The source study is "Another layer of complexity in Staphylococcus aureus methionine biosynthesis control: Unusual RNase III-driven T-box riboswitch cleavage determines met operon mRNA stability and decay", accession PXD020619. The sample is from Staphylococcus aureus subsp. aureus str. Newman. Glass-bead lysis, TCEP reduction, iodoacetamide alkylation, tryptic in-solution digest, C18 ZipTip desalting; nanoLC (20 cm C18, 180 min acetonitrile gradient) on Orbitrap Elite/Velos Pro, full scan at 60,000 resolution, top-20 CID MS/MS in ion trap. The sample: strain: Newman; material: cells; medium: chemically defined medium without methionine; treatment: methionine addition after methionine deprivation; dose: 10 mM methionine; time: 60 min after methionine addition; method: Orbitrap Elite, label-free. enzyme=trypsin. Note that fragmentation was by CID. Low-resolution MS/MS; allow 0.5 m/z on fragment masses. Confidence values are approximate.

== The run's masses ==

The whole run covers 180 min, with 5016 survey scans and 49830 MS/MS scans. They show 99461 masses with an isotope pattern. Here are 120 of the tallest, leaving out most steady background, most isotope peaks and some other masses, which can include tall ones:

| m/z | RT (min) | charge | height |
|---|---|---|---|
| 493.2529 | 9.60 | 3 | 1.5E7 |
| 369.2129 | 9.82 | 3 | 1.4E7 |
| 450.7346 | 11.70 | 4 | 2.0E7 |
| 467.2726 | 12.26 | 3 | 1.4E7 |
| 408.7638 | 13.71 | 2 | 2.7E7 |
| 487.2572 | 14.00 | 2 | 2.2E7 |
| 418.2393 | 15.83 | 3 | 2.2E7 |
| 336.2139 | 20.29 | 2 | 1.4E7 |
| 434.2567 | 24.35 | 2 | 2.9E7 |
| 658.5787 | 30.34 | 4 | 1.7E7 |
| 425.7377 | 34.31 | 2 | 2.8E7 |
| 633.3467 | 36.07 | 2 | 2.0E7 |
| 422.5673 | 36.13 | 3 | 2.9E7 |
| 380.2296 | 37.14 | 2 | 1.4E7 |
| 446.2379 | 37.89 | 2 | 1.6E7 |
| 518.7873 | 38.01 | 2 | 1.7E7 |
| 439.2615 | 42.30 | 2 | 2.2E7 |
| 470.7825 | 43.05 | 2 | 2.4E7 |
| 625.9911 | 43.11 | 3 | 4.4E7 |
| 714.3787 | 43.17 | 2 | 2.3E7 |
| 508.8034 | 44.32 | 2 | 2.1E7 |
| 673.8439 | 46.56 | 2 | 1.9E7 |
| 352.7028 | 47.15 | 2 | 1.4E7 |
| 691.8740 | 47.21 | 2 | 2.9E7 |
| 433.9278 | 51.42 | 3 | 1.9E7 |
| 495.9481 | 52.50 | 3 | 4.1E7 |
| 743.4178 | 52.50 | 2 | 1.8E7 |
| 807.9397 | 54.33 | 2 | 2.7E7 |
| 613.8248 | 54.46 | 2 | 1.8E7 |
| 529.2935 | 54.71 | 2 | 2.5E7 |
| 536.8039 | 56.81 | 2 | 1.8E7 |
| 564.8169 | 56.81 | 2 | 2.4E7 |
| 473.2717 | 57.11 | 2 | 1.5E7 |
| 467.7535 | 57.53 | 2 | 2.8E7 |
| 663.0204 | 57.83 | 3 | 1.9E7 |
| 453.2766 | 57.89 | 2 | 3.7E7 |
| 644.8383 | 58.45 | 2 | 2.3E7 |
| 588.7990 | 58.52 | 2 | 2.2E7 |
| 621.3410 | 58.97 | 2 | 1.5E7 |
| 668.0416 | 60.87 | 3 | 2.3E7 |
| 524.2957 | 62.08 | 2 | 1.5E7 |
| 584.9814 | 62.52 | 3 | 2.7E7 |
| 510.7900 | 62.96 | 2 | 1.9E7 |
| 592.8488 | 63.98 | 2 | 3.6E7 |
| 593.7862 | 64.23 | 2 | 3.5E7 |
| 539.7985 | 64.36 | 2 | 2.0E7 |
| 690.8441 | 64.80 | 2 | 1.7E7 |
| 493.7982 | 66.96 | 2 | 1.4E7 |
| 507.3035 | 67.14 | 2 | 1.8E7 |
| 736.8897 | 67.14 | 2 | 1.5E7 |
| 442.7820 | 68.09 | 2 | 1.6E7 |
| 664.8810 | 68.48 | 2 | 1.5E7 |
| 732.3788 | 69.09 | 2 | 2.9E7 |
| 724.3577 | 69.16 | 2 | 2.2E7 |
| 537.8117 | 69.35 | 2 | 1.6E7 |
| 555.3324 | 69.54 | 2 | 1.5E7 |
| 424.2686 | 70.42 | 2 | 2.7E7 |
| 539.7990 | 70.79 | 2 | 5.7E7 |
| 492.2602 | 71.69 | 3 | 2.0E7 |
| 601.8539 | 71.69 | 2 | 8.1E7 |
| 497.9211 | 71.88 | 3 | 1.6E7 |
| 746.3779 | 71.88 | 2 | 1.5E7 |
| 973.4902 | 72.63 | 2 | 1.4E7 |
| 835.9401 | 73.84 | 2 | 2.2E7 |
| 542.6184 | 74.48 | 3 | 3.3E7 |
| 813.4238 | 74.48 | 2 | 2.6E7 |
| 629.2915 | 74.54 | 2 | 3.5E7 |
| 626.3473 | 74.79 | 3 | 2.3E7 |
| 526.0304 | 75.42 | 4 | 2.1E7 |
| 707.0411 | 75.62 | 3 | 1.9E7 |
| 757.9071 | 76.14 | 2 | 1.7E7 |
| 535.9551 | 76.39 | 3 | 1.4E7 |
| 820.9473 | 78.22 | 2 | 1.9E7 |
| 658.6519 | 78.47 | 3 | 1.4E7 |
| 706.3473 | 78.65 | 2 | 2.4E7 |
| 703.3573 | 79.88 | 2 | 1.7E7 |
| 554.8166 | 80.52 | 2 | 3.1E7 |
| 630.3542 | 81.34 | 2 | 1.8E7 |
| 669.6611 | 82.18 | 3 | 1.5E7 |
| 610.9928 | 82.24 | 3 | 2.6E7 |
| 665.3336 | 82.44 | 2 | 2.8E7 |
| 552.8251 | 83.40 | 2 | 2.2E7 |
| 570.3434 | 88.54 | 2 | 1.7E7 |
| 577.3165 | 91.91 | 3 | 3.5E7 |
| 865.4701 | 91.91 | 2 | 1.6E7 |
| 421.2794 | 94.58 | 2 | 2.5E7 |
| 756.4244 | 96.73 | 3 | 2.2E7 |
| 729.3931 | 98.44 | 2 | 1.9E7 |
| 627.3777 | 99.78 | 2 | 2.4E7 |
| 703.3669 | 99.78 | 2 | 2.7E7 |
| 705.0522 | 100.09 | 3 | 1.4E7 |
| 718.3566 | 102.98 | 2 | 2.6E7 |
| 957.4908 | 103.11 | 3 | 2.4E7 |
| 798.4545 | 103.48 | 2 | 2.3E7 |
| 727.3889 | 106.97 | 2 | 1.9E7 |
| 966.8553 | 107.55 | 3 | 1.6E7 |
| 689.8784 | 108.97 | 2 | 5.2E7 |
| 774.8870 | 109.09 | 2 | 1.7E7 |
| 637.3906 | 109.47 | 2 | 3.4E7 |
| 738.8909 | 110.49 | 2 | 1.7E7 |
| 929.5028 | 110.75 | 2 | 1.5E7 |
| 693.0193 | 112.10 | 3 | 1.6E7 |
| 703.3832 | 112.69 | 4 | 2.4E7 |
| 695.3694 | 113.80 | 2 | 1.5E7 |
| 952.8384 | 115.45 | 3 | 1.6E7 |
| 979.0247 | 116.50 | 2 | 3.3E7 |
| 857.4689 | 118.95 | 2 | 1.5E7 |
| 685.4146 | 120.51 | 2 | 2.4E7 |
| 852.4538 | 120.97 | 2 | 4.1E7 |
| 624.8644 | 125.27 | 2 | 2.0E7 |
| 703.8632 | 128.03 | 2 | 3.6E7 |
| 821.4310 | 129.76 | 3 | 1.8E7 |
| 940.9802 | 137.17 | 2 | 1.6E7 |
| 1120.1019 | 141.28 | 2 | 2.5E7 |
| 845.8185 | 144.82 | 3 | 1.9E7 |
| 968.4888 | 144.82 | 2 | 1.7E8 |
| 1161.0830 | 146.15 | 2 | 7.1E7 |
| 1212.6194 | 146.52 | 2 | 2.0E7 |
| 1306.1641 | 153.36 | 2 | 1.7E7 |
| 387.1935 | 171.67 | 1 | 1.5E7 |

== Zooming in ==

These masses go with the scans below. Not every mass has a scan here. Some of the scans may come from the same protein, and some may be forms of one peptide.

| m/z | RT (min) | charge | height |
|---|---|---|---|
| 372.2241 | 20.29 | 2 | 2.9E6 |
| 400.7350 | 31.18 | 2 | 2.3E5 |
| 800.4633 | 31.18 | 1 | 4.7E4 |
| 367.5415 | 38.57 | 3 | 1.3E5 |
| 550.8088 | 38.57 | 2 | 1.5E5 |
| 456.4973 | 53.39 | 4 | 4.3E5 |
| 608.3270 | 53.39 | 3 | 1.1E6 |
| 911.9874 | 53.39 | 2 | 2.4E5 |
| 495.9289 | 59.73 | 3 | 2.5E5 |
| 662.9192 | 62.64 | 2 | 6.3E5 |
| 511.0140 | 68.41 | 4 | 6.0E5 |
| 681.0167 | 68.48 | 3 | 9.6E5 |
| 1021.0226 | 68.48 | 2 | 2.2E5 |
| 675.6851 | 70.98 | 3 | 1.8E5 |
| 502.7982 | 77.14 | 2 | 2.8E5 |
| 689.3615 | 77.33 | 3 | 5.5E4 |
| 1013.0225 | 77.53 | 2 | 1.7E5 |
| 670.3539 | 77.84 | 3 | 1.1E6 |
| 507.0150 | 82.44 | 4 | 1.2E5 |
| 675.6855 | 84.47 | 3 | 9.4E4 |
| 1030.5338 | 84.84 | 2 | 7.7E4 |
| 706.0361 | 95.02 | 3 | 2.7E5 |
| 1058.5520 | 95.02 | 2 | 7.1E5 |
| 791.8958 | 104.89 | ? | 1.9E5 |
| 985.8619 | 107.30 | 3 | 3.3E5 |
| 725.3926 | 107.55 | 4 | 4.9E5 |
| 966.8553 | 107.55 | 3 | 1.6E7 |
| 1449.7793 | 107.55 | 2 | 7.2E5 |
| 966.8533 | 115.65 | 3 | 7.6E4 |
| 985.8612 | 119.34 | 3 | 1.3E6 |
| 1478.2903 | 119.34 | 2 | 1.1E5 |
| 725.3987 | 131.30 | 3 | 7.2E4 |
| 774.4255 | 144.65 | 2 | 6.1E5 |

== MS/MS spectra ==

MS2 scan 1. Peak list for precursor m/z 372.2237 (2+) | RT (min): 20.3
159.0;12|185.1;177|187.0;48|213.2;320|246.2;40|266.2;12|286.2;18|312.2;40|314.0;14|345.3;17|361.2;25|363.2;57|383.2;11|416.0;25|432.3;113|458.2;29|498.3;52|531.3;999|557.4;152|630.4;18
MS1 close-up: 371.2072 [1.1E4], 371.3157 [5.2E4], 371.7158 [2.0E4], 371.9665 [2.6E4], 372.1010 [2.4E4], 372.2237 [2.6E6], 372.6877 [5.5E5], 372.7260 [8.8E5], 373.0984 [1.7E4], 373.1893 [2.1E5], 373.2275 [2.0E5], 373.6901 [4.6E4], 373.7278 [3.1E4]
Fragment annotation: {"y2 +AR": 246.2, "y3 +D": 361.2, "y4 +A": 432.3, "y5 +V": 531.3, "b2 +IV": 213.2, "b3 +V": 312.2, "b4 +A": 383.2, "b5 +D": 498.3, "a2": 185.1, "p-H2O(2+)": 363.2}
Plausible peptides:
- IVVADAR - 0.99
Protein: Small ribosomal subunit protein bS16 (rpsP, A6QGD8)

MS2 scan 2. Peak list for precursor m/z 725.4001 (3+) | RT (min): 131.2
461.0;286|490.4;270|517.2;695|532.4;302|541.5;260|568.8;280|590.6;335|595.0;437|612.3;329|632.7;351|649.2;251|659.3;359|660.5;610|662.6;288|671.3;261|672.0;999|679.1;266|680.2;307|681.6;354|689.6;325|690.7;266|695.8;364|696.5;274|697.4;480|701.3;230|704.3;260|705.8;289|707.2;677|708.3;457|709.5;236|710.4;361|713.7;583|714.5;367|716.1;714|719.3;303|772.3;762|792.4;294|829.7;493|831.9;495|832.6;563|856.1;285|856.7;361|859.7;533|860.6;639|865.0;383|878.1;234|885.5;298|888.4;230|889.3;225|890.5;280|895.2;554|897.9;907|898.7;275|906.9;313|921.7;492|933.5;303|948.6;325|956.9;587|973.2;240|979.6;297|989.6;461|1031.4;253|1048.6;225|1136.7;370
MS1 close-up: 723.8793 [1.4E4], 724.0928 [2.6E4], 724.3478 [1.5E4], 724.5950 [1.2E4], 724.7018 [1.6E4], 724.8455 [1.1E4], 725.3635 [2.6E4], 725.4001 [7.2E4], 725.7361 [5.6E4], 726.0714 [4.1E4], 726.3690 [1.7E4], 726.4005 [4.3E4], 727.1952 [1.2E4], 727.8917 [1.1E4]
Fragment annotation: {"y5": 517.2, "y7 +SD": 719.3, "y8 +I": 832.6, "y9 +F": 979.6, "y9(2+)": 490.4, "y12(2+) +LLN": 660.5, "y18(2+)": 1031.4, "b9(2+)": 541.5, "b11(2+) +NF": 672.0, "b13(2+) +IS": 772.3, "b14(2+) +D": 829.7, "b15(2+) +A": 865.0, "b16(2+) +I": 921.7, "b17(2+) +A": 956.9, "y7-H2O": 701.3, "b15-H2O(2+)": 856.1}
Plausible peptides:
- LQQEKVELLNFISDAIASR - 0.99
Protein: HTH-type transcriptional regulator rot (rot, Q99TA4)

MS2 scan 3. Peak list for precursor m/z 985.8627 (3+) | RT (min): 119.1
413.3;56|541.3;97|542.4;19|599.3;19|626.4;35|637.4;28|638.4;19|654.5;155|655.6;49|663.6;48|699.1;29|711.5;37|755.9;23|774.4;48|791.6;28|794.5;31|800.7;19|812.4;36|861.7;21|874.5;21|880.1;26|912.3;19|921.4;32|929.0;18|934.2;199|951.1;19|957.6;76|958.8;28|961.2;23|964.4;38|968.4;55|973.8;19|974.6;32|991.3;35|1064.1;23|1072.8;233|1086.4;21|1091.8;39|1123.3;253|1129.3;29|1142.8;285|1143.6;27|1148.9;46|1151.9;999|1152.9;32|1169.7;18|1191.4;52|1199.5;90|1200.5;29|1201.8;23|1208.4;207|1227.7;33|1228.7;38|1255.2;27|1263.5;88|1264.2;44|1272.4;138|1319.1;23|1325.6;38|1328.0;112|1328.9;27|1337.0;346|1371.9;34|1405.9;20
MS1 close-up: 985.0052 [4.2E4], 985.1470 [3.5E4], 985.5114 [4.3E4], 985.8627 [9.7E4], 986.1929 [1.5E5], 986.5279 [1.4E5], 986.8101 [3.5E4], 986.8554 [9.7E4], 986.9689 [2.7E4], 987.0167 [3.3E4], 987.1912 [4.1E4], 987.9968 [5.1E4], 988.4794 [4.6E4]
Fragment annotation: {"y11": 1228.7, "y13(2+) +AP": 699.1, "y14(2+) +N": 755.9, "y15(2+) +A": 791.6, "y18(2+) +PTS": 934.2, "y19(2+) +N": 991.3, "y20(2+) +Y": 1072.8, "y21(2+) +T": 1123.3, "y22(2+) +G": 1151.9, "y23(2+) +I": 1208.4, "y24(2+) +Q": 1272.4, "y25(2+) +E": 1337.0, "b3 +[Carbamidomethyl]-IIE": 413.3, "b4 +Q": 541.3, "b5 +I": 654.5, "b6 +G": 711.5, "b7 +T": 812.4, "y22-H2O(2+)": 1142.8, "b5-NH3": 637.4, "b7-H2O": 794.5, "y23-H2O(2+) or y23-NH3(2+)": 1199.5, "y24-H2O(2+) or y24-NH3(2+)": 1263.5, "y25-H2O(2+) or y25-NH3(2+)": 1328.0, "b4 iso1": 542.4, "b5 iso1": 655.6}
Plausible peptides:
- [Carbamidomethyl]-IIEQIGTYNPTSANAPEIKVDEALALK - 0.70
Protein: Small ribosomal subunit protein bS16 (rpsP, A6QGD8), if the peptide is right

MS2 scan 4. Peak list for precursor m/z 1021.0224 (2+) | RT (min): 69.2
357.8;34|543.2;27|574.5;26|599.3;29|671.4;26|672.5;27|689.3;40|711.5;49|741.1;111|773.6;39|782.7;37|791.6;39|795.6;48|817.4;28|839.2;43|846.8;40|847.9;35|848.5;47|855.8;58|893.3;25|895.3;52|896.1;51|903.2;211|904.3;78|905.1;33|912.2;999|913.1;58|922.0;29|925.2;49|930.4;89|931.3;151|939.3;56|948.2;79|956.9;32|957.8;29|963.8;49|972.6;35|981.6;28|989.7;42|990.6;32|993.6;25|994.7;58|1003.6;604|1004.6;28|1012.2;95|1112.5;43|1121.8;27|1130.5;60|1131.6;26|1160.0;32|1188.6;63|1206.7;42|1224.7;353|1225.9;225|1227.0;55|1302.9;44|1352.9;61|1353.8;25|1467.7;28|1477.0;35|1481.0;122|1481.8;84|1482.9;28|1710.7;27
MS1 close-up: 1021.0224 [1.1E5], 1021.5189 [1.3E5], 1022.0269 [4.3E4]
Fragment annotation: {"y5": 574.5, "y6 +H": 711.5, "y11": 1224.7, "y12 +K": 1352.9, "y14 +GA": 1481.0, "y14(2+)": 741.1, "y16(2+) +ND": 855.8, "y17(2+) +L": 912.2, "b6": 689.3, "b7 +K": 817.4, "b10 +PTD": 1130.5, "b13 +TVH": 1467.7, "y11-H2O": 1206.7, "y17-H2O(2+)": 903.2, "b4-H2O": 543.2, "b6-H2O": 671.4, "b6-NH3": 672.5, "b10-H2O": 1112.5, "p-H2O(2+)": 1012.2, "b10 iso1": 1131.6, "y11 iso1": 1225.9, "y12 iso1": 1353.8, "y14 iso1": 1481.8}
Plausible peptides:
- W[Dioxidation]LNDGAKPTDTVHNILSK - 0.90
Protein: Small ribosomal subunit protein bS16 (rpsP, A6QGD8)

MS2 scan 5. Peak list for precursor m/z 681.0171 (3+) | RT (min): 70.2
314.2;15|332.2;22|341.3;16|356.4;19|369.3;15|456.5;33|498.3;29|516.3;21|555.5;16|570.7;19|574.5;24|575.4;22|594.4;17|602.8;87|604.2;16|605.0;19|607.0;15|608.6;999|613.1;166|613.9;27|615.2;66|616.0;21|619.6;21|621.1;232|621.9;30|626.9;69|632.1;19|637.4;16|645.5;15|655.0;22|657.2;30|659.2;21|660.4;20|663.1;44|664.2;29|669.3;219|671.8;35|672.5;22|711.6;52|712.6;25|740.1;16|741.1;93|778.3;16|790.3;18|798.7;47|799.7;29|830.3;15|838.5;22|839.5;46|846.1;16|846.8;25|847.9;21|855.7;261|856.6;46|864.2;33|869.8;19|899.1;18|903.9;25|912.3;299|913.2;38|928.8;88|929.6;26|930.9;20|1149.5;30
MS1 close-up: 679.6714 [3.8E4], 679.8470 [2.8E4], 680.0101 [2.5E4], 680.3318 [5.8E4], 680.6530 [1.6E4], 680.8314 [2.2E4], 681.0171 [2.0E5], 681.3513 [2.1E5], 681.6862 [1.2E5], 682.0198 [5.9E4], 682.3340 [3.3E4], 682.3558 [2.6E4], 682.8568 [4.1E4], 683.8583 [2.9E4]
The same neutral mass as scan 4, in a different charge state. Shared peaks include scan 4's y5, y6, y14(2+), y16(2+) and y17(2+).
Fragment annotation: {"y5": 574.5, "y6 +H": 711.6, "y11(2+)": 613.1, "y14(2+) +GAK": 741.1, "y15(2+) +D": 798.7, "y16(2+) +N": 855.7, "y17(2+) +L": 912.3, "y17(3+)": 608.6, "b2 +W[Dioxidation]L": 332.2}
Plausible peptides:
- W[Dioxidation]LNDGAKPTDTVHNILSK - 0.90
Protein: Small ribosomal subunit protein bS16 (rpsP, A6QGD8)

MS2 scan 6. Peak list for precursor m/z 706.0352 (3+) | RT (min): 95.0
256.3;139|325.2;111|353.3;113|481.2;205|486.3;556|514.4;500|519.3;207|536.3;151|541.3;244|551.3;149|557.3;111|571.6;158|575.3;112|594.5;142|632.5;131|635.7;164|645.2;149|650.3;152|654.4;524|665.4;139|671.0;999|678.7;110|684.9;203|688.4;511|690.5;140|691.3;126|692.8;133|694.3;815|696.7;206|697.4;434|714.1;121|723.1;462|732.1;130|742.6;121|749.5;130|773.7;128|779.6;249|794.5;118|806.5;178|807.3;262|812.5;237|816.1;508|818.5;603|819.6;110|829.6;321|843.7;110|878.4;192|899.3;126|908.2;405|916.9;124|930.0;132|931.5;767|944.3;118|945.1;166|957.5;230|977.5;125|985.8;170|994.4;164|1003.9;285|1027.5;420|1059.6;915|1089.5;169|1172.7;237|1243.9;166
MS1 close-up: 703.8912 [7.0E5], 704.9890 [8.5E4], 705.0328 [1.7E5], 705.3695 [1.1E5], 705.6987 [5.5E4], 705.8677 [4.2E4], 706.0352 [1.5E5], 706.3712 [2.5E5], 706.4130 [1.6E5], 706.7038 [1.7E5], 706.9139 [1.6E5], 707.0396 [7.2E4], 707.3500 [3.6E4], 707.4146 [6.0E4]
Fragment annotation: {"y4": 486.3, "y5 +A": 557.3, "y7 +AN": 742.6, "y8 +S": 829.6, "y10 +PT": 1027.5, "y10(2+)": 514.4, "y11(2+) +N": 571.6, "y14(2+) +GTY": 732.1, "y17(2+) +EQI": 916.9, "b4": 541.3, "b5 +I": 654.4, "b7 +GT": 812.5, "b9 +YN": 1089.5, "b15(2+)": 816.1, "b18(2+) +PEI": 985.8, "b7-H2O": 794.5, "b8-H2O": 957.5, "b9-H2O(2+)": 536.3, "a2": 256.3, "b6-NH3 or y13-H2O(2+)": 694.3, "b13(2+) or y14-H2O(2+)": 723.1}
Plausible peptides:
- [Carbamidomethyl]-IIEQIGTYNPTSANAPEIK - 0.65
Protein: Small ribosomal subunit protein bS16 (rpsP, A6QGD8), if the peptide is right

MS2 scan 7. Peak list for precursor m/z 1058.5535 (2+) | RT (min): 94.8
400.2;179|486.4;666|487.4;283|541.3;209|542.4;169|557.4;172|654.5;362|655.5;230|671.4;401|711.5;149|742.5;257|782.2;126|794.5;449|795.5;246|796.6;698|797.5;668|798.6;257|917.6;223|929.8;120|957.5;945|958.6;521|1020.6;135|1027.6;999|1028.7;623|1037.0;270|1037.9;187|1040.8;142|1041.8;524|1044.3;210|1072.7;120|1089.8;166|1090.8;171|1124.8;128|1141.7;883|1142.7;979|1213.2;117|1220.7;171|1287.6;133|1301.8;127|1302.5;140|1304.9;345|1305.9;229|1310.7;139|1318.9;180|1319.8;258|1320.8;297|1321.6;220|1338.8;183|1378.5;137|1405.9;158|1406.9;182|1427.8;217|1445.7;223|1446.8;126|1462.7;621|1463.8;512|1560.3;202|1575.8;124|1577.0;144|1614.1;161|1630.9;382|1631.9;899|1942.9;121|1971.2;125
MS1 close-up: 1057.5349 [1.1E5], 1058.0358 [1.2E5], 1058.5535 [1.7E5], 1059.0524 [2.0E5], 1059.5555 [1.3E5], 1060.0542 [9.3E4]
Fragment annotation: {"y4": 486.4, "y5 +A": 557.4, "y6 +N": 671.4, "y7 +A": 742.5, "y10 +PTS": 1027.6, "y11 +N": 1141.7, "y12 +Y": 1304.9, "y14 +GT": 1462.7, "y15 +I": 1575.8, "b4": 541.3, "b5 +I": 654.5, "b6 +G": 711.5, "b11": 1287.6, "b15": 1630.9, "b7-H2O": 794.5, "b8-H2O": 957.5, "b13-H2O": 1427.8, "b13 or y14-NH3": 1445.7, "y4 iso1": 487.4, "b8-H2O iso1": 958.6, "y10 iso1": 1028.7, "y12 iso1": 1305.9, "y14 iso1": 1463.8}
Plausible peptides:
- [Carbamidomethyl]-IIEQIGTYNPTSANAPEIK - 0.65
- IIE[Carbamidomethyl]QIGTYNPTSANAPEIK - 0.05
The site of the modification is ambiguous.
Protein: Small ribosomal subunit protein bS16 (rpsP, A6QGD8), if the peptide is right

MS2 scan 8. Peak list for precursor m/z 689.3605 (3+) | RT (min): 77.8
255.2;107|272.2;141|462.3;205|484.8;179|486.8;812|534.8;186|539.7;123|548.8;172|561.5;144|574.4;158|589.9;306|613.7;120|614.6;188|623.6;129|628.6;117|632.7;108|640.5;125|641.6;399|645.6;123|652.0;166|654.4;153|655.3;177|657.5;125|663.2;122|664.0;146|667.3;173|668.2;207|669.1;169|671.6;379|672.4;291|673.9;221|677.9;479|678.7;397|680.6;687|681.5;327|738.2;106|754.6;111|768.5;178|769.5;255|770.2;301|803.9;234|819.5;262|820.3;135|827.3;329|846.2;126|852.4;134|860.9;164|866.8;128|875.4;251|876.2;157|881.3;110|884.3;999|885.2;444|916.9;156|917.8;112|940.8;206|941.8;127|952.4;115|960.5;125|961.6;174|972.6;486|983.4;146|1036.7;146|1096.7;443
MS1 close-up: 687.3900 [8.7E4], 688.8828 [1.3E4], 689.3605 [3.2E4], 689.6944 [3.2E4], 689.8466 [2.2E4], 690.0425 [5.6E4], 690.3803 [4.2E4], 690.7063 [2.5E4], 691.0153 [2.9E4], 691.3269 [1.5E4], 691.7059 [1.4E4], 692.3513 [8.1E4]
Fragment annotation: -
Plausible peptides: unknown

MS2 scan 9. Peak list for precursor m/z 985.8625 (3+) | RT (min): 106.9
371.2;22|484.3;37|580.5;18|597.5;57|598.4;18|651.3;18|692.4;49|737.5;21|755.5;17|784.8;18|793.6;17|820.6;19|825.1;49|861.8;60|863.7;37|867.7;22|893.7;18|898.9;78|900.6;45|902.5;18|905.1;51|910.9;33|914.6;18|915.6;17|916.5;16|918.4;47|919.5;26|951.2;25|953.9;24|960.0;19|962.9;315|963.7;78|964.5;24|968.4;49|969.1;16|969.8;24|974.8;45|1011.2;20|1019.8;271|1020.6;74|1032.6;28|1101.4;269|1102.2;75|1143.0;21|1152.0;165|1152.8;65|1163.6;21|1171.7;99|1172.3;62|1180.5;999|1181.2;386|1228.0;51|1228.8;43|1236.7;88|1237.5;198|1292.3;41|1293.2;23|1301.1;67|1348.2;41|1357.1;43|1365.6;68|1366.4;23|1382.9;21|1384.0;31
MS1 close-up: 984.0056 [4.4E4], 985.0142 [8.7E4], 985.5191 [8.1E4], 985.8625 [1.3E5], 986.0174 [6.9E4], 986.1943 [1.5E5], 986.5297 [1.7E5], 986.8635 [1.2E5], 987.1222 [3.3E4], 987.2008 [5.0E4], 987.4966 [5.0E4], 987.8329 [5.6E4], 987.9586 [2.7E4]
Fragment annotation: {"y12": 1382.9, "y16(2+)": 863.7, "y18(2+) +PT": 962.9, "y19(2+) +N": 1019.8, "y20(2+) +Y": 1101.4, "y21(2+) +T": 1152.0, "y22(2+) +G": 1180.5, "y23(2+) +I": 1236.7, "b4": 484.3, "b5 +I": 597.5, "b8 +GTY": 918.4, "b9 +N": 1032.6, "b5 iso1": 598.4, "b8 iso1": 919.5}
Plausible peptides:
- IIEQIGTYNPTSANAPEIKVD[Carbamidomethyl]EALALK - 0.10
- IIEQIGTYNPTSANAPEIKVDE[Carbamidomethyl]ALALK - 0.10
- IIEQIGTYNPTSANAPEIKVDEALALK[Carbamidomethyl] - 0.10
The site of the modification is ambiguous.
Protein: Small ribosomal subunit protein bS16 (rpsP, A6QGD8), if the peptide is right

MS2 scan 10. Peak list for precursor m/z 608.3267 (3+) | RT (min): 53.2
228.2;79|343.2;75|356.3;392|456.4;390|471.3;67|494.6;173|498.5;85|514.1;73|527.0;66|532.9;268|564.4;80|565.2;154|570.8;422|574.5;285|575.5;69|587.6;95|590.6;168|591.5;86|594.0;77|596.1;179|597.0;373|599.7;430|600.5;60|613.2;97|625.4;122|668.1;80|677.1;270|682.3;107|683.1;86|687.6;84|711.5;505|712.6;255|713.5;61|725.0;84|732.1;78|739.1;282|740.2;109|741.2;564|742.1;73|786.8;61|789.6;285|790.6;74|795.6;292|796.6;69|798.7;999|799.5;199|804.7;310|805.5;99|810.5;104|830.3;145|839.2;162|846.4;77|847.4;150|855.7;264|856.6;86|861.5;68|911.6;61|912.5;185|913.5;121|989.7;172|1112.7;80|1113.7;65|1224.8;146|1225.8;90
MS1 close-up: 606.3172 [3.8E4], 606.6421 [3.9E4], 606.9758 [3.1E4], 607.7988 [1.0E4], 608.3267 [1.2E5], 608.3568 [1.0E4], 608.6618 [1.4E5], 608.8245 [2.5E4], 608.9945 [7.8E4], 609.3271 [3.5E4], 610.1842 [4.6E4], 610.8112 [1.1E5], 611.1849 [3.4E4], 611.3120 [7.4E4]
Against scan 5, this peptide measures about 218.07 Da lighter. Recurring here: scan 5's y5, y6, y11(2+), y14(2+), y15(2+) and y16(2+).
Fragment annotation: {"y5": 574.5, "y6 +H": 711.5, "y6(2+)": 356.3, "y7 +V": 810.5, "y8 +T": 911.6, "y8(2+)": 456.4, "y9(2+) +D": 514.1, "y10(2+) +T": 564.4, "y11 +P": 1224.8, "y11(2+)": 613.2, "y12(2+) +K": 677.1, "y14(2+) +GA": 741.2, "y14(3+)": 494.6, "y15(2+) +D": 798.7, "y15(3+)": 532.9, "y16(2+) +N": 855.7, "y16(3+)": 570.8, "b2 +LN": 228.2, "b3 +D": 343.2, "b5 +GA": 471.3, "b6 +K": 599.7, "b9 +PTD": 912.5, "b11 +TV": 1112.7, "b12(2+) +H": 625.4, "b13(2+) +N": 682.3, "b14(2+) +I": 739.1, "b15(2+) +L": 795.6, "b16(2+) +S": 839.2, "y12-H2O(2+)": 668.1, "y14-H2O(2+)": 732.1, "y15-H2O(2+)": 789.6, "y16-H2O(2+)": 846.4, "b10-H2O(2+)": 498.5, "y5 iso1": 575.5, "b9 iso1": 913.5, "b11 iso1": 1113.7, "y11 iso1": 1225.8}
Plausible peptides:
- LNDGAKPTDTVHNILSK - 0.99
Protein: Small ribosomal subunit protein bS16 (rpsP, A6QGD8)

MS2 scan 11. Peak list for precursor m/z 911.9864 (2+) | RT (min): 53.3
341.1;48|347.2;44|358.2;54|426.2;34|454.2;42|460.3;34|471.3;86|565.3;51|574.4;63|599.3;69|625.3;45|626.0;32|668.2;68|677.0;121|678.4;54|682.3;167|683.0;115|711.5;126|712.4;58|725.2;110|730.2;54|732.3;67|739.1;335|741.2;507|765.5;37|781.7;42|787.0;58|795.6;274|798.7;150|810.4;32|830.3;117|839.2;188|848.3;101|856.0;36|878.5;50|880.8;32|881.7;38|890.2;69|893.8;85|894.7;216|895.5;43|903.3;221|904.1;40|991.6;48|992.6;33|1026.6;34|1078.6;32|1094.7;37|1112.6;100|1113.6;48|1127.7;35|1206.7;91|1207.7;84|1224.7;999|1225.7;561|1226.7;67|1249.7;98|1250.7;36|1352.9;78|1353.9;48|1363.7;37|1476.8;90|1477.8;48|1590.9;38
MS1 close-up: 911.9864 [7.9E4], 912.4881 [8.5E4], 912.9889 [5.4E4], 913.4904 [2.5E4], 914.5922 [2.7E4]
Same neutral mass as scan 10, at another charge and at about the same time. Shared peaks include scan 10's b16(2+), y5, y6, y7, y11, y12(2+), y14(2+) and y15(2+).
Fragment annotation: {"y3 +LSK": 347.2, "y4 +I": 460.3, "y5 +N": 574.4, "y6 +H": 711.5, "y7 +V": 810.4, "y9 +DT": 1026.6, "y10 +T": 1127.7, "y11 +P": 1224.7, "y12 +K": 1352.9, "y12(2+)": 677.0, "y14(2+) +GA": 741.2, "y15(2+) +D": 798.7, "b5": 471.3, "b6 +K": 599.3, "b11": 1112.6, "b12 +H": 1249.7, "b13 +N": 1363.7, "b13(2+)": 682.3, "b14 +I": 1476.8, "b14(2+)": 739.1, "b15(2+) +L": 795.6, "b16(2+) +S": 839.2, "y11-H2O": 1206.7, "b5-NH3": 454.2, "b7-H2O": 678.4, "b11-H2O": 1094.7, "p-H2O(2+)": 903.3, "y6 iso1": 712.4, "b11 iso1": 1113.6, "y11-H2O iso1": 1207.7, "y11 iso1": 1225.7, "b12 iso1": 1250.7, "y12 iso1": 1353.9, "b14 iso1": 1477.8}
Plausible peptides:
- LNDGAKPTDTVHNILSK - 0.99
Protein: Small ribosomal subunit protein bS16 (rpsP, A6QGD8)

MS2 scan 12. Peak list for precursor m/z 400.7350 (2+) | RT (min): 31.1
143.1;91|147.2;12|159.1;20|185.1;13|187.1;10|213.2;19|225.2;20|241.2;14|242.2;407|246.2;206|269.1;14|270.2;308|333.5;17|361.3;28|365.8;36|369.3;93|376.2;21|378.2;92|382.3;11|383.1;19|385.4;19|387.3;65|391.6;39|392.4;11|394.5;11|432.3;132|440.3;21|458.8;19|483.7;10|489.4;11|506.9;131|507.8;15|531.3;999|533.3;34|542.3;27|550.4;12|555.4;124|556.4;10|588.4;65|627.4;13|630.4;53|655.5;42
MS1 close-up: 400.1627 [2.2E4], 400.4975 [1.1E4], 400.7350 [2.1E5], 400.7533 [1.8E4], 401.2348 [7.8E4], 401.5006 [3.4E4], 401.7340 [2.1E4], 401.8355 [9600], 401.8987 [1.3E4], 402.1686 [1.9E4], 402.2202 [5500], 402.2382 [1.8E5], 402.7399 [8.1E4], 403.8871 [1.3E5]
Relative to scan 1, the neutral mass is about 57.02 Da heavier. Shared peaks include scan 1's y2, y3, y4 and y5. Moved by the same mass: that scan's b2 to 270.2, b3 to 369.3, b4 to 440.3, b5 to 555.4.
Fragment annotation: {"y2 +AR": 246.2, "y3 +D": 361.3, "y4 +A": 432.3, "y5 +V": 531.3, "y6 +V": 630.4, "b2 +[Carbamidomethyl]-IV": 270.2, "b3 +V": 369.3, "b4 +A": 440.3, "b5 +D": 555.4, "a1": 143.1, "a2": 242.2, "b5 iso1": 556.4}
Plausible peptides:
- [Carbamidomethyl]-IVVADAR - 0.85
Protein: Small ribosomal subunit protein bS16 (rpsP, A6QGD8)

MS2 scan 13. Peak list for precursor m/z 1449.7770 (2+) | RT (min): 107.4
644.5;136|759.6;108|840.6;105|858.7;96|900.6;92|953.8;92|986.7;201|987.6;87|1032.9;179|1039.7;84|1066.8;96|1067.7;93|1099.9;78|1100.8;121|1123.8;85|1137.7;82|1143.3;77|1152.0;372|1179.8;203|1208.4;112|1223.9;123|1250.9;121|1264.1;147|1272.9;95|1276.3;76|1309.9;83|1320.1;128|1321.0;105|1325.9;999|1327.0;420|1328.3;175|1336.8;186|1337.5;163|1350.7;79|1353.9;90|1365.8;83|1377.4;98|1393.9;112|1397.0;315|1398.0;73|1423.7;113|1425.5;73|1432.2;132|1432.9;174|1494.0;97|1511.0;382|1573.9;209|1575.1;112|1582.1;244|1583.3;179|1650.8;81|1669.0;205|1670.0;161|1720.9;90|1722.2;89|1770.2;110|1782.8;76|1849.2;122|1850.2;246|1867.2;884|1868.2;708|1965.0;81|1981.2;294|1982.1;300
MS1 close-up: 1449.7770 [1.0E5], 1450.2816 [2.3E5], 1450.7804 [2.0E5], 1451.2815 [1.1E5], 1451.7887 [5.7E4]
Fragment annotation: {"y6": 644.5, "y7 +D": 759.6, "y8 +V": 858.7, "y9 +K": 986.7, "y10 +I": 1099.9, "y12 +PE": 1325.9, "y13 +A": 1397.0, "y14 +N": 1511.0, "y15 +A": 1582.1, "y16 +S": 1669.0, "y18 +PT": 1867.2, "y19 +N": 1981.2, "y22(2+) +GTY": 1152.0, "y23(2+) +I": 1208.4, "y25(2+) +EQ": 1336.8, "b15": 1573.9, "y8-H2O": 840.6, "b8-H2O": 900.6, "y9 iso1": 987.6, "y12 iso1": 1327.0, "y13 iso1": 1398.0, "y15 iso1": 1583.3, "y16 iso1": 1670.0, "y18 iso1": 1868.2, "y19 iso1": 1982.1}
Plausible peptides:
- IIEQIGTYNPTSANAPEIKVDEALALK - 0.99
Protein: Small ribosomal subunit protein bS16 (rpsP, A6QGD8)

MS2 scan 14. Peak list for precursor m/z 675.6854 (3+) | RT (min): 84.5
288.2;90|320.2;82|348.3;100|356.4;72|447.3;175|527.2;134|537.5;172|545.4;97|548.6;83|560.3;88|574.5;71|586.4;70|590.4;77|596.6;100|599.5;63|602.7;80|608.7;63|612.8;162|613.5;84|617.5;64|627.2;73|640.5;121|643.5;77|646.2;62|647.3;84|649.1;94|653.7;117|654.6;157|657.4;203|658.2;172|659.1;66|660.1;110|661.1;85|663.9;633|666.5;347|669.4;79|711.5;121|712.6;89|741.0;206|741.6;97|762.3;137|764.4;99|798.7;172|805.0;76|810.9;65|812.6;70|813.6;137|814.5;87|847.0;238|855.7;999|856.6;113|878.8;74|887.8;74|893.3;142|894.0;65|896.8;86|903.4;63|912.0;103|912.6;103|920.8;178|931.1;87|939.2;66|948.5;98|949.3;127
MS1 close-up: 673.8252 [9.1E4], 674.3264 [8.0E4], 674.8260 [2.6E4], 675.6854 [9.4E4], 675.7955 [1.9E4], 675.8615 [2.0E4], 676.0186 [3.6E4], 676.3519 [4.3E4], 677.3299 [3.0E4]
Against scan 5, the neutral mass is about 16.00 Da lighter. The peaks in common include that scan's y5, y6, y11(2+), y14(2+), y15(2+), y16(2+) and y17(2+).
Fragment annotation: {"y5": 574.5, "y6 +H": 711.5, "y6(2+)": 356.4, "y11(2+)": 612.8, "y14(2+) +GAK": 741.0, "y15(2+) +D": 798.7, "y16(2+) +N": 855.7, "y17(2+) +L": 912.0, "b4": 545.4, "b16(2+)": 896.8, "b11-H2O(2+)": 599.5, "b17-H2O(2+)": 931.1}
Plausible peptides:
- W[Oxidation]LNDGAKPTDTVHNILSK - 0.75
Protein: Small ribosomal subunit protein bS16 (rpsP, A6QGD8), if the peptide is right

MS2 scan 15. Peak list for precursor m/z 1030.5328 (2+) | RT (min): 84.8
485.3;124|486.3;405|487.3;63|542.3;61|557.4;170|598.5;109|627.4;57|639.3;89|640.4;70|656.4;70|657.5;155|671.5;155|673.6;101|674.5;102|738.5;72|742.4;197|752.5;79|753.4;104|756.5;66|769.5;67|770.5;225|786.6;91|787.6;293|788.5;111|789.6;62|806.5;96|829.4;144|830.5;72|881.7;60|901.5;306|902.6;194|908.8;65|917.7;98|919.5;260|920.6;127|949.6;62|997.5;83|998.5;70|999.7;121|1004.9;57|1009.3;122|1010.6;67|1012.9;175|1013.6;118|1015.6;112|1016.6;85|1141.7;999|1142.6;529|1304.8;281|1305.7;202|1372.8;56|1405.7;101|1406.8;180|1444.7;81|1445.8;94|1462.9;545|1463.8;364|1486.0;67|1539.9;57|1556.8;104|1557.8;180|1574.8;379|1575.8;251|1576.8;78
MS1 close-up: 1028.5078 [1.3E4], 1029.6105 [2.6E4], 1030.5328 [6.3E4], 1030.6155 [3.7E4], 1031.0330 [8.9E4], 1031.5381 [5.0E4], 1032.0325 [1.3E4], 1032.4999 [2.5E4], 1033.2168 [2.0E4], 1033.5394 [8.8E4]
Fragment annotation: {"y4": 486.3, "y5 +A": 557.4, "y6 +N": 671.5, "y7 +A": 742.4, "y8 +S": 829.4, "y11 +NPT": 1141.7, "y12 +Y": 1304.8, "y13 +T": 1405.7, "y14 +G": 1462.9, "y17(2+) +EQ[Deamidated]I": 917.7, "b4": 485.3, "b5 +I": 598.5, "b7 +GT": 756.5, "b8 +Y": 919.5, "b15": 1574.8, "y10-NH3": 1010.6, "y14-H2O": 1444.7, "y14-NH3": 1445.8, "b7-H2O": 738.5, "b8-H2O": 901.5, "b9-H2O": 1015.6, "b13-NH3": 1372.8, "b15-H2O": 1556.8, "a6": 627.4, "b15-NH3 or y15-H2O": 1557.8, "y4 iso1": 487.3, "y8 iso1": 830.5, "b8 iso1": 920.6, "y11 iso1": 1142.6, "y12 iso1": 1305.7, "y14 iso1": 1463.8}
Plausible peptides:
- IIEQ[Deamidated]IGTYNPTSANAPEIK - 0.95
Protein: Small ribosomal subunit protein bS16 (rpsP, A6QGD8)

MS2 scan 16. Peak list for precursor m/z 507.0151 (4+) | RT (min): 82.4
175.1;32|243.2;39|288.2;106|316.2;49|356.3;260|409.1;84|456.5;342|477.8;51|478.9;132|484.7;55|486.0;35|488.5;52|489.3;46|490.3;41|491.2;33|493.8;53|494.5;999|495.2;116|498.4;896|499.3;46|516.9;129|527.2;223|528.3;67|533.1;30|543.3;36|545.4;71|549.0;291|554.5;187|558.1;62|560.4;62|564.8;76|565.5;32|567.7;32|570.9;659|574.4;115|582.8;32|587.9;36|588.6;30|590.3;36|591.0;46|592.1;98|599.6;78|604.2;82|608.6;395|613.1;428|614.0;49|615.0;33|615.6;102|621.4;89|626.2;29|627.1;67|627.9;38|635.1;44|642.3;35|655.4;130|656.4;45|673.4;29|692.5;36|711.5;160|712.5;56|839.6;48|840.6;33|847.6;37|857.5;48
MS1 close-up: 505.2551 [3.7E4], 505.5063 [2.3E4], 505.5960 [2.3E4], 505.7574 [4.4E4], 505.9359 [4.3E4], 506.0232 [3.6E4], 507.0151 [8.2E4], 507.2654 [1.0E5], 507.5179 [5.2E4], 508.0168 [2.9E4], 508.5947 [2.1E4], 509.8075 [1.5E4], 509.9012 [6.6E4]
Against scan 5, the neutral mass is about 16.00 Da lighter. The peaks in common include that scan's y5, y6 and y11(2+). Shifted by that mass: scan 5's b2 to 316.2.
Fragment annotation: {"y5": 574.4, "y6 +H": 711.5, "y6(2+)": 356.3, "y8(2+) +TV": 456.5, "y11(2+) +PTD": 613.1, "y11(3+)": 409.1, "y14(3+) +GAK": 494.5, "y16(3+) +ND": 570.9, "b2 +W[Oxidation]L": 316.2, "b4 +ND": 545.4, "b6 +GA": 673.4, "b6-H2O": 655.4, "b10-H2O(2+)": 549.0, "a1": 175.1, "a2": 288.2, "b11(2+) or y17(3+)": 608.6}
Plausible peptides:
- W[Oxidation]LNDGAKPTDTVHNILSK - 0.75
Protein: Small ribosomal subunit protein bS16 (rpsP, A6QGD8), if the peptide is right

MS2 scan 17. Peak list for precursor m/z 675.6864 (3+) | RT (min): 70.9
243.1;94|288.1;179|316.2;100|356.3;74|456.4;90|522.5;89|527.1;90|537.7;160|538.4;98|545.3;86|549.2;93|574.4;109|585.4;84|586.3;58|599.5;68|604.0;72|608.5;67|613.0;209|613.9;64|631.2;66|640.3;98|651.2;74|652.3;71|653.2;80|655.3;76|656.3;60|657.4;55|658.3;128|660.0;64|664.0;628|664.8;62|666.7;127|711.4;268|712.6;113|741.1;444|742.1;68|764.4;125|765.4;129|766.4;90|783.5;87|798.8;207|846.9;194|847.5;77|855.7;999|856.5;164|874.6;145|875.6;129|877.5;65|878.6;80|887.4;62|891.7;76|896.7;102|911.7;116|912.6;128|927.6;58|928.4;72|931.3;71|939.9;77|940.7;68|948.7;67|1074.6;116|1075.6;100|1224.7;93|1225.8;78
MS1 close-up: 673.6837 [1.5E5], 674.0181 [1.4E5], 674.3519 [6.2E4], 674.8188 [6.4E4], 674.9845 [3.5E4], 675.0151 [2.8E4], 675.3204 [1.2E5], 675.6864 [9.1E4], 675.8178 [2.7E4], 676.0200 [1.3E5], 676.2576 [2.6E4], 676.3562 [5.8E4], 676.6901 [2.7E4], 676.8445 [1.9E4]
Relative to scan 5, this peptide measures about 15.99 Da lighter. The peaks in common include scan 5's y5, y6, y11(2+), y14(2+), y15(2+) and y16(2+). Shifted by that mass: scan 5's b2 to 316.2.
Fragment annotation: {"y5": 574.4, "y6 +H": 711.4, "y6(2+)": 356.3, "y8 +TV": 911.7, "y8(2+)": 456.4, "y11 +PTD": 1224.7, "y11(2+)": 613.0, "y14(2+) +GAK": 741.1, "y15(2+) +D": 798.8, "y16(2+) +N": 855.7, "b2 +W[Oxidation]L": 316.2, "b4 +ND": 545.3, "b16(2+)": 896.7, "b17(2+) +S": 939.9, "y11-H2O(2+)": 604.0, "b6-H2O": 655.3, "b11-H2O(2+)": 599.5, "b16-H2O(2+)": 887.4, "a2 or y5(2+)": 288.1, "b14(2+) or b7-H2O": 783.5, "y11 iso1": 1225.8}
Plausible peptides:
- W[Oxidation]LNDGAKPTDTVHNILSK - 0.75
Protein: Small ribosomal subunit protein bS16 (rpsP, A6QGD8), if the peptide is right

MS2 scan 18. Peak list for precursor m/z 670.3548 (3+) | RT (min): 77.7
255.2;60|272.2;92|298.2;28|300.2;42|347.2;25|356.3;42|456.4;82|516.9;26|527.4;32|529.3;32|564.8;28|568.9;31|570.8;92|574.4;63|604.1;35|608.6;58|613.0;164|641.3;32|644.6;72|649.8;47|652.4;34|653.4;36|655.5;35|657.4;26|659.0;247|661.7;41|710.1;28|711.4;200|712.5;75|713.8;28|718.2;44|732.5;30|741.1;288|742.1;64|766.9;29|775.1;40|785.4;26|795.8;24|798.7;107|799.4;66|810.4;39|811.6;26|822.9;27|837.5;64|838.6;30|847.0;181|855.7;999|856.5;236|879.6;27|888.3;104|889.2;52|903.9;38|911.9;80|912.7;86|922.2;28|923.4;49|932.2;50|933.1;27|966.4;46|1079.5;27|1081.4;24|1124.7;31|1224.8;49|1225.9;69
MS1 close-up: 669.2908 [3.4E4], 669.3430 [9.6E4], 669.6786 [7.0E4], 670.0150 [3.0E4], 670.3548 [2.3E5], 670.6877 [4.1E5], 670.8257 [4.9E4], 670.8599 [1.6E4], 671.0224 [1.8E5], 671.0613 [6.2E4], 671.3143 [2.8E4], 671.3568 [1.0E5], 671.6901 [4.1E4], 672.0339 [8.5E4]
Against scan 5, this peptide measures about 31.99 Da lighter. The peaks in common include that scan's y5, y6, y11(2+), y14(2+), y15(2+), y16(2+) and y17(2+). Moved by the same mass: scan 5's b2 to 300.2.
Fragment annotation: {"y3 +LSK": 347.2, "y5 +NI": 574.4, "y6 +H": 711.4, "y7 +V": 810.4, "y8(2+) +T": 456.4, "y11 +PTD": 1224.8, "y11(2+)": 613.0, "y14(2+) +GAK": 741.1, "y15(2+) +D": 798.7, "y16(2+) +N": 855.7, "y16(3+)": 570.8, "y17(2+) +L": 911.9, "b2 +WL": 300.2, "b4 +ND": 529.3, "b6 +GA": 657.4, "b7 +K": 785.4, "b16(2+)": 888.3, "b17(2+) +S": 932.2, "a2": 272.2}
Plausible peptides:
- WLNDGAKPTDTVHNILSK - 0.99
Protein: Small ribosomal subunit protein bS16 (rpsP, A6QGD8)

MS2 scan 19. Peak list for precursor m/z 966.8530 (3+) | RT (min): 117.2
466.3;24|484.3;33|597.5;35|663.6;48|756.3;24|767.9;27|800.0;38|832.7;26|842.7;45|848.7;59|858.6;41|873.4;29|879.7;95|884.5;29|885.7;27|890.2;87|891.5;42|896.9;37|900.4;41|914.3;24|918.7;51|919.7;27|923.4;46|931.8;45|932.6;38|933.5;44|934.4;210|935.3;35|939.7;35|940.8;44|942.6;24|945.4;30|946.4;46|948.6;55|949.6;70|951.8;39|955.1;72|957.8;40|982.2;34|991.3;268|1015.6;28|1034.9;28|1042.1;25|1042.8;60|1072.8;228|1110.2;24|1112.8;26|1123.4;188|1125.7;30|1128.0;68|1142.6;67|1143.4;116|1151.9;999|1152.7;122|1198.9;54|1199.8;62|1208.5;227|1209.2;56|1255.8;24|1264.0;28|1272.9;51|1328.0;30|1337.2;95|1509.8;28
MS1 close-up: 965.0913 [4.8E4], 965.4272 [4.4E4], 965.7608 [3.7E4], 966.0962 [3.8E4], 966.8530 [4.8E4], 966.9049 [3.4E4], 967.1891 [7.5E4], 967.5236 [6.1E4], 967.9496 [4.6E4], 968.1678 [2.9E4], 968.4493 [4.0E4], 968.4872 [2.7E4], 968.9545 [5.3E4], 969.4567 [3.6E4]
Same neutral mass as scan 13, in a different charge state, but 10 min later. The peaks in common include scan 13's y8, y22(2+), y23(2+) and y25(2+).
Fragment annotation: {"y8": 858.6, "y18(2+)": 934.4, "y19(2+) +N": 991.3, "y20(2+) +Y": 1072.8, "y21(2+) +T": 1123.4, "y22(2+) +G": 1151.9, "y23(2+) +I": 1208.5, "y25(2+) +EQ": 1337.2, "b4": 484.3, "b5 +I": 597.5, "b8 +GTY": 918.7, "y22-NH3(2+)": 1143.4, "b8 iso1": 919.7}
Plausible peptides:
- IIEQIGTYNPTSANAPEIKVDEALALK - 0.90
Protein: Small ribosomal subunit protein bS16 (rpsP, A6QGD8)

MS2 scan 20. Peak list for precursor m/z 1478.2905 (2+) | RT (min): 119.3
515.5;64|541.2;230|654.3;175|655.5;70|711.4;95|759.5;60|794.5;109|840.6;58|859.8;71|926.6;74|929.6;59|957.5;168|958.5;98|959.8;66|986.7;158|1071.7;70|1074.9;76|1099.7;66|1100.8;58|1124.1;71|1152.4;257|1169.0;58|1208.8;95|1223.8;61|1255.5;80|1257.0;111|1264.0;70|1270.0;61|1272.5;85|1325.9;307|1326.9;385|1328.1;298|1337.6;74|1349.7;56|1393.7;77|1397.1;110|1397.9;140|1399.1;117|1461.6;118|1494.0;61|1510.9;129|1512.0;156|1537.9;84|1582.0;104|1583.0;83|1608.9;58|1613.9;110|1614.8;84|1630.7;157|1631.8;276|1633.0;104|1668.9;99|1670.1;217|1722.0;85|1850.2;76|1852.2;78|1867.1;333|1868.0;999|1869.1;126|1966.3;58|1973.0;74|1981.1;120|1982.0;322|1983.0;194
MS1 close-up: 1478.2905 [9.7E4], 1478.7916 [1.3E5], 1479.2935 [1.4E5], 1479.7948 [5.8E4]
Compared with scan 13, this peptide measures about 57.03 Da heavier. The peaks in common include that scan's y10, y12, y13, y14, y15, y16, y18 and y19. Moved by the same mass: scan 13's b15 to 1630.7.
Fragment annotation: {"y5": 515.5, "y7 +DE": 759.5, "y9 +KV": 986.7, "y10 +I": 1099.7, "y12 +PE": 1325.9, "y13 +A": 1397.1, "y14 +N": 1510.9, "y15 +A": 1582.0, "y16 +S": 1668.9, "y18 +PT": 1867.1, "y19 +N": 1981.1, "y24(2+)": 1272.5, "b4": 541.2, "b5 +I": 654.3, "b6 +G": 711.4, "b15": 1630.7, "b23(2+)": 1257.0, "y8-H2O": 840.6, "y14-NH3": 1494.0, "y18-NH3": 1850.2, "b7-H2O": 794.5, "b8-H2O": 957.5, "b9-H2O": 1071.7, "b15-NH3": 1613.9, "b5 iso1": 655.5, "y10 iso1": 1100.8, "y15 iso1": 1583.0, "b15-NH3 iso1": 1614.8}
Plausible peptides:
- [Carbamidomethyl]-IIEQIGTYNPTSANAPEIKVDEALALK - 0.70
Protein: Small ribosomal subunit protein bS16 (rpsP, A6QGD8), if the peptide is right

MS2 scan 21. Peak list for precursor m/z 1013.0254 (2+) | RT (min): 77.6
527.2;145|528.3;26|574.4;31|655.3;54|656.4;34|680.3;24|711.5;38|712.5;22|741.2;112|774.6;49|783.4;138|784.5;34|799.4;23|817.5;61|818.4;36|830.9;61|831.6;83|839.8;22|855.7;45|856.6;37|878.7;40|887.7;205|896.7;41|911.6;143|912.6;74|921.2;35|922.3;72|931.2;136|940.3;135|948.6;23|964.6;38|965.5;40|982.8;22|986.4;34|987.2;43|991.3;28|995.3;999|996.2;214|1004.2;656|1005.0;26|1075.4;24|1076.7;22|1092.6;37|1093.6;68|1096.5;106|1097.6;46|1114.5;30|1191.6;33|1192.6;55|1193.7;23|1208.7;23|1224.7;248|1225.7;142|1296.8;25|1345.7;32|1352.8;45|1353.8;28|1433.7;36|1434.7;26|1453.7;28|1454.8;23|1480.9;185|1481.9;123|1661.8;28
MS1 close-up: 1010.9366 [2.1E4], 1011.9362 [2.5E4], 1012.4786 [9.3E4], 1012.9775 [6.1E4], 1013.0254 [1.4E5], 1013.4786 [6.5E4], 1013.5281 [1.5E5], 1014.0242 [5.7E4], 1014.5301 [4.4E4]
Compared with scan 18, the neutral mass is about 15.99 Da heavier. Shared peaks include that scan's y5, y6, y11, y14(2+) and y16(2+). Moved by the same mass, divided by the ion's charge: that scan's b17(2+) to 940.3.
Fragment annotation: {"y5": 574.4, "y6 +H": 711.5, "y8 +TV": 911.6, "y11 +PTD": 1224.7, "y12 +K": 1352.8, "y14 +GA": 1480.9, "y14(2+)": 741.2, "y16(2+) +ND": 855.7, "b10": 1114.5, "b17(2+)": 940.3, "b4-H2O": 527.2, "b6-H2O": 655.3, "b7-H2O": 783.4, "b10-H2O": 1096.5, "b12-H2O": 1296.8, "b13-H2O": 1433.7, "b15-NH3": 1661.8, "b17-H2O(2+)": 931.2, "p-H2O(2+)": 1004.2, "y8 iso1": 912.6, "y11 iso1": 1225.7, "y12 iso1": 1353.8, "y14 iso1": 1481.9}
Plausible peptides:
- W[Oxidation]LNDGAKPTDTVHNILSK - 0.75
Protein: Small ribosomal subunit protein bS16 (rpsP, A6QGD8), if the peptide is right

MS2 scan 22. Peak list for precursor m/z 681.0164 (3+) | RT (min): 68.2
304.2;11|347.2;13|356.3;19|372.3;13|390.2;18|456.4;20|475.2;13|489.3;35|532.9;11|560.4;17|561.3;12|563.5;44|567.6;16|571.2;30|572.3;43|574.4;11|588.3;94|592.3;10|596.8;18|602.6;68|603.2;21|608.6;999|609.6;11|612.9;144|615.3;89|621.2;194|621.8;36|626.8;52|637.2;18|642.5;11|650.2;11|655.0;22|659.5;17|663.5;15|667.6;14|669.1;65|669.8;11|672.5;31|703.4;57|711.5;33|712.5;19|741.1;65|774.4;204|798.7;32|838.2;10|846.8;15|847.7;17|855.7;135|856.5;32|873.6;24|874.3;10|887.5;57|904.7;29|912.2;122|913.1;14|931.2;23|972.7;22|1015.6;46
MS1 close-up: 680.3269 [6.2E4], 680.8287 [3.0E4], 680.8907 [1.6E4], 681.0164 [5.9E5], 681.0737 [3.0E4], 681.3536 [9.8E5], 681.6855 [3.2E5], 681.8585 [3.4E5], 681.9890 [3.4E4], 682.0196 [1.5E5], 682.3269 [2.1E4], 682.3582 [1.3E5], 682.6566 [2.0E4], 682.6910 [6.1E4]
The same precursor as scan 5, but 2 min earlier. Recurring here: scan 5's y6, y11(2+), y14(2+), y15(2+), y16(2+), y17(2+) and y17(3+).
Fragment annotation: {"y6": 711.5, "y11(2+)": 612.9, "y14(2+) +GAK": 741.1, "y15(2+) +D": 798.7, "y16(2+) +N": 855.7, "y17(2+) +L": 912.2, "y17(3+)": 608.6, "b9": 1015.6, "b16(2+)": 904.7, "y6 iso1": 712.5}
Plausible peptides:
- W[Dioxidation]LNDGAKPTDTVHNILSK - 0.90
Protein: Small ribosomal subunit protein bS16 (rpsP, A6QGD8)

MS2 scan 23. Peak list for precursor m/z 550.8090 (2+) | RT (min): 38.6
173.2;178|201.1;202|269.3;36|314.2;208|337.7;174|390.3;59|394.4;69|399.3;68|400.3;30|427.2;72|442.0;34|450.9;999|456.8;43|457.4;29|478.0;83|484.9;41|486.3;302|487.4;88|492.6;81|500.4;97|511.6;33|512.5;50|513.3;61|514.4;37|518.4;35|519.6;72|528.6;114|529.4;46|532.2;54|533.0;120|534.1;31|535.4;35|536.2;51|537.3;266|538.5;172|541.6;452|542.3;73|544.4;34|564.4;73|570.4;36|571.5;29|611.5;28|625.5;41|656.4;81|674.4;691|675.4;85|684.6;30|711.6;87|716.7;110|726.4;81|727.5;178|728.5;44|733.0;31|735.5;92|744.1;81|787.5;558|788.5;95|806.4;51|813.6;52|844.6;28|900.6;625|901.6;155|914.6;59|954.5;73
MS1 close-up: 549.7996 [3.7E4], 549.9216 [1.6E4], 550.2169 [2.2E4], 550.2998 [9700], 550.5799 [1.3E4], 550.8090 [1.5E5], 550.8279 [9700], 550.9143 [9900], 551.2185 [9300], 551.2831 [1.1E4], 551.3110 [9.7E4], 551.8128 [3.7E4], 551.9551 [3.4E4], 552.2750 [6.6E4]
Fragment annotation: {"y3 +NEK": 390.3, "y4 +F": 537.3, "y4(2+)": 269.3, "y5 +H": 674.4, "y5(2+)": 337.7, "y6 +I": 787.5, "y6(2+)": 394.4, "y7 +I": 900.6, "y7(2+)": 450.9, "y8(2+) +V": 500.4, "b2 +TV": 201.1, "b3 +I": 314.2, "b5 +IH": 564.4, "b6 +F": 711.6, "b8 +NE": 954.5, "b8(2+)": 478.0, "y5-H2O": 656.4, "a2": 173.2, "p-H2O(2+)": 541.6, "y5 iso1": 675.4, "y6 iso1": 788.5, "y7 iso1": 901.6}
Plausible peptides:
- TVIIHFNEK - 0.99
Protein: HTH-type transcriptional regulator rot (rot, Q99TA4)

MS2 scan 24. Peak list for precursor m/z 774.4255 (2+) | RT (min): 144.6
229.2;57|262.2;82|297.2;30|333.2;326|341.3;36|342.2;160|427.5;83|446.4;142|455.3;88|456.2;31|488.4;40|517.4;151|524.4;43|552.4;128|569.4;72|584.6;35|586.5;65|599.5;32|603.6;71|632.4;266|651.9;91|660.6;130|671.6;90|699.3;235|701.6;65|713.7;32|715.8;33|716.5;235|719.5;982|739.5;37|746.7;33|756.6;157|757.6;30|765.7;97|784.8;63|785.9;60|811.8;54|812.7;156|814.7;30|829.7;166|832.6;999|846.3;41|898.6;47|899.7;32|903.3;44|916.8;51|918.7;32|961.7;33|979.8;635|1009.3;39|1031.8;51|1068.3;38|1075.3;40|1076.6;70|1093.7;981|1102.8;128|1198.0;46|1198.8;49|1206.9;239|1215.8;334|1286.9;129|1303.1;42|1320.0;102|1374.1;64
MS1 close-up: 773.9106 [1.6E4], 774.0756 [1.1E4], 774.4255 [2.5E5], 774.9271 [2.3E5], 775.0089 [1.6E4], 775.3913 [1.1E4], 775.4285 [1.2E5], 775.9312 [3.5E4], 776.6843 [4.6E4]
Against scan 2, this peptide measures about 626.34 Da lighter. The peaks in common include that scan's y5, y7, y8, y9 and y12(2+).
Fragment annotation: {"y2 +SR": 262.2, "y3 +A": 333.2, "y4 +I": 446.4, "y5 +A": 517.4, "y6 +D": 632.4, "y7 +S": 719.5, "y8 +I": 832.6, "y9 +F": 979.8, "y10 +N": 1093.7, "y11 +L": 1206.9, "y12 +L": 1320.0, "y12(2+)": 660.6, "b2 +VE": 229.2, "b3 +L": 342.2, "b4 +L": 455.3, "b5 +N": 569.4, "b6 +F": 716.5, "b7 +I": 829.7, "b8 +S": 916.8, "b9 +D": 1031.8, "b10 +A": 1102.8, "b11 +I": 1215.8, "b12 +A": 1286.9, "b13 +S": 1374.1, "y7-H2O": 701.6, "y8-H2O": 814.7, "y9-H2O": 961.7, "y10-NH3": 1076.6, "b5-NH3": 552.4, "b6-NH3": 699.3, "b7-H2O": 811.8, "b7-NH3": 812.7, "b8-H2O": 898.6, "b11-H2O": 1198.0, "b11-NH3": 1198.8, "a4": 427.5, "p-H2O(2+)": 765.7, "b4 iso1": 456.2}
Plausible peptides:
- VELLNFISDAIASR - 0.99
Protein: HTH-type transcriptional regulator rot (rot, Q99TA4)

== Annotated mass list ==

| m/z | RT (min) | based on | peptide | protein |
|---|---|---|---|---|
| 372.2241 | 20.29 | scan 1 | IVVADAR | rpsP |
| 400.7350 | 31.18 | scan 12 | [Carbamidomethyl]-IVVADAR | rpsP |
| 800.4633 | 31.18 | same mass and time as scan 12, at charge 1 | [Carbamidomethyl]-IVVADAR | rpsP |
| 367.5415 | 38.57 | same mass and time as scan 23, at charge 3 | TVIIHFNEK | rot |
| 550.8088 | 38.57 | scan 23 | TVIIHFNEK | rot |
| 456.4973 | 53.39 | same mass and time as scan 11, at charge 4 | LNDGAKPTDTVHNILSK | rpsP |
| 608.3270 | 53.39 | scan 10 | LNDGAKPTDTVHNILSK | rpsP |
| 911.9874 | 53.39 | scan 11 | LNDGAKPTDTVHNILSK | rpsP |
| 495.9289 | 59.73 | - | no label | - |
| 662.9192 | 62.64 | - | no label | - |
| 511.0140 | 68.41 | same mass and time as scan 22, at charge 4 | W[Dioxidation]LNDGAKPTDTVHNILSK | rpsP |
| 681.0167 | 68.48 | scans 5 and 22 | W[Dioxidation]LNDGAKPTDTVHNILSK | rpsP |
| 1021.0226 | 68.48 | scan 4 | W[Dioxidation]LNDGAKPTDTVHNILSK | rpsP |
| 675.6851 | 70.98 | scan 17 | W[Oxidation]LNDGAKPTDTVHNILSK (uncertain) | rpsP, if the peptide is right |
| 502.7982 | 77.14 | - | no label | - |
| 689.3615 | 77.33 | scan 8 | no label | - |
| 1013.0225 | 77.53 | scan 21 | W[Oxidation]LNDGAKPTDTVHNILSK (uncertain) | rpsP, if the peptide is right |
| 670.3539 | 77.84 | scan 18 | WLNDGAKPTDTVHNILSK | rpsP |
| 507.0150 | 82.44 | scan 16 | W[Oxidation]LNDGAKPTDTVHNILSK (uncertain) | rpsP, if the peptide is right |
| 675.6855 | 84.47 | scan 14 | W[Oxidation]LNDGAKPTDTVHNILSK (uncertain) | rpsP, if the peptide is right |
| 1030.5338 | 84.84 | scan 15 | IIEQ[Deamidated]IGTYNPTSANAPEIK | rpsP |
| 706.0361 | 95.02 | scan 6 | [Carbamidomethyl]-IIEQIGTYNPTSANAPEIK (uncertain) | rpsP, if the peptide is right |
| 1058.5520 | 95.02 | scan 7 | [Carbamidomethyl]-IIEQIGTYNPTSANAPEIK (uncertain) | rpsP, if the peptide is right |
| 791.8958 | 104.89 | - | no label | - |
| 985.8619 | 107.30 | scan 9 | IIEQIGTYNPTSANAPEIKVD[Carbamidomethyl]EALALK (only a guess) | rpsP, if the peptide is right |
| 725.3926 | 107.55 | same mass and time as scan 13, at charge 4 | IIEQIGTYNPTSANAPEIKVDEALALK | rpsP |
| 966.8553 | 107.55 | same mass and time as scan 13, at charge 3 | IIEQIGTYNPTSANAPEIKVDEALALK | rpsP |
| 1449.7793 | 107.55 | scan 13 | IIEQIGTYNPTSANAPEIKVDEALALK | rpsP |
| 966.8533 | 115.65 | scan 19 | IIEQIGTYNPTSANAPEIKVDEALALK | rpsP |
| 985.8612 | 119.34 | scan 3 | [Carbamidomethyl]-IIEQIGTYNPTSANAPEIKVDEALALK (uncertain) | rpsP, if the peptide is right |
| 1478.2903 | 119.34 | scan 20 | [Carbamidomethyl]-IIEQIGTYNPTSANAPEIKVDEALALK (uncertain) | rpsP, if the peptide is right |
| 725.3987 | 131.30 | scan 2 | LQQEKVELLNFISDAIASR | rot |
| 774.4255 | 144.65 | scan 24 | VELLNFISDAIASR | rot |

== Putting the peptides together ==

- Scans 1, 4, 5, 10, 11, 12, 13, 15, 18, 19 and 22: 5 peptides of Small ribosomal subunit protein bS16 (rpsP, A6QGD8). These scans cover residues 20-26 and 33-77 of its 91 residues. Scans 3, 6, 7, 9, 14, 16, 17, 20 and 21 may belong here too.
- Scans 2, 23 and 24: 3 peptides of HTH-type transcriptional regulator rot (rot, Q99TA4). These scans cover residues 125-152 of its 166 residues.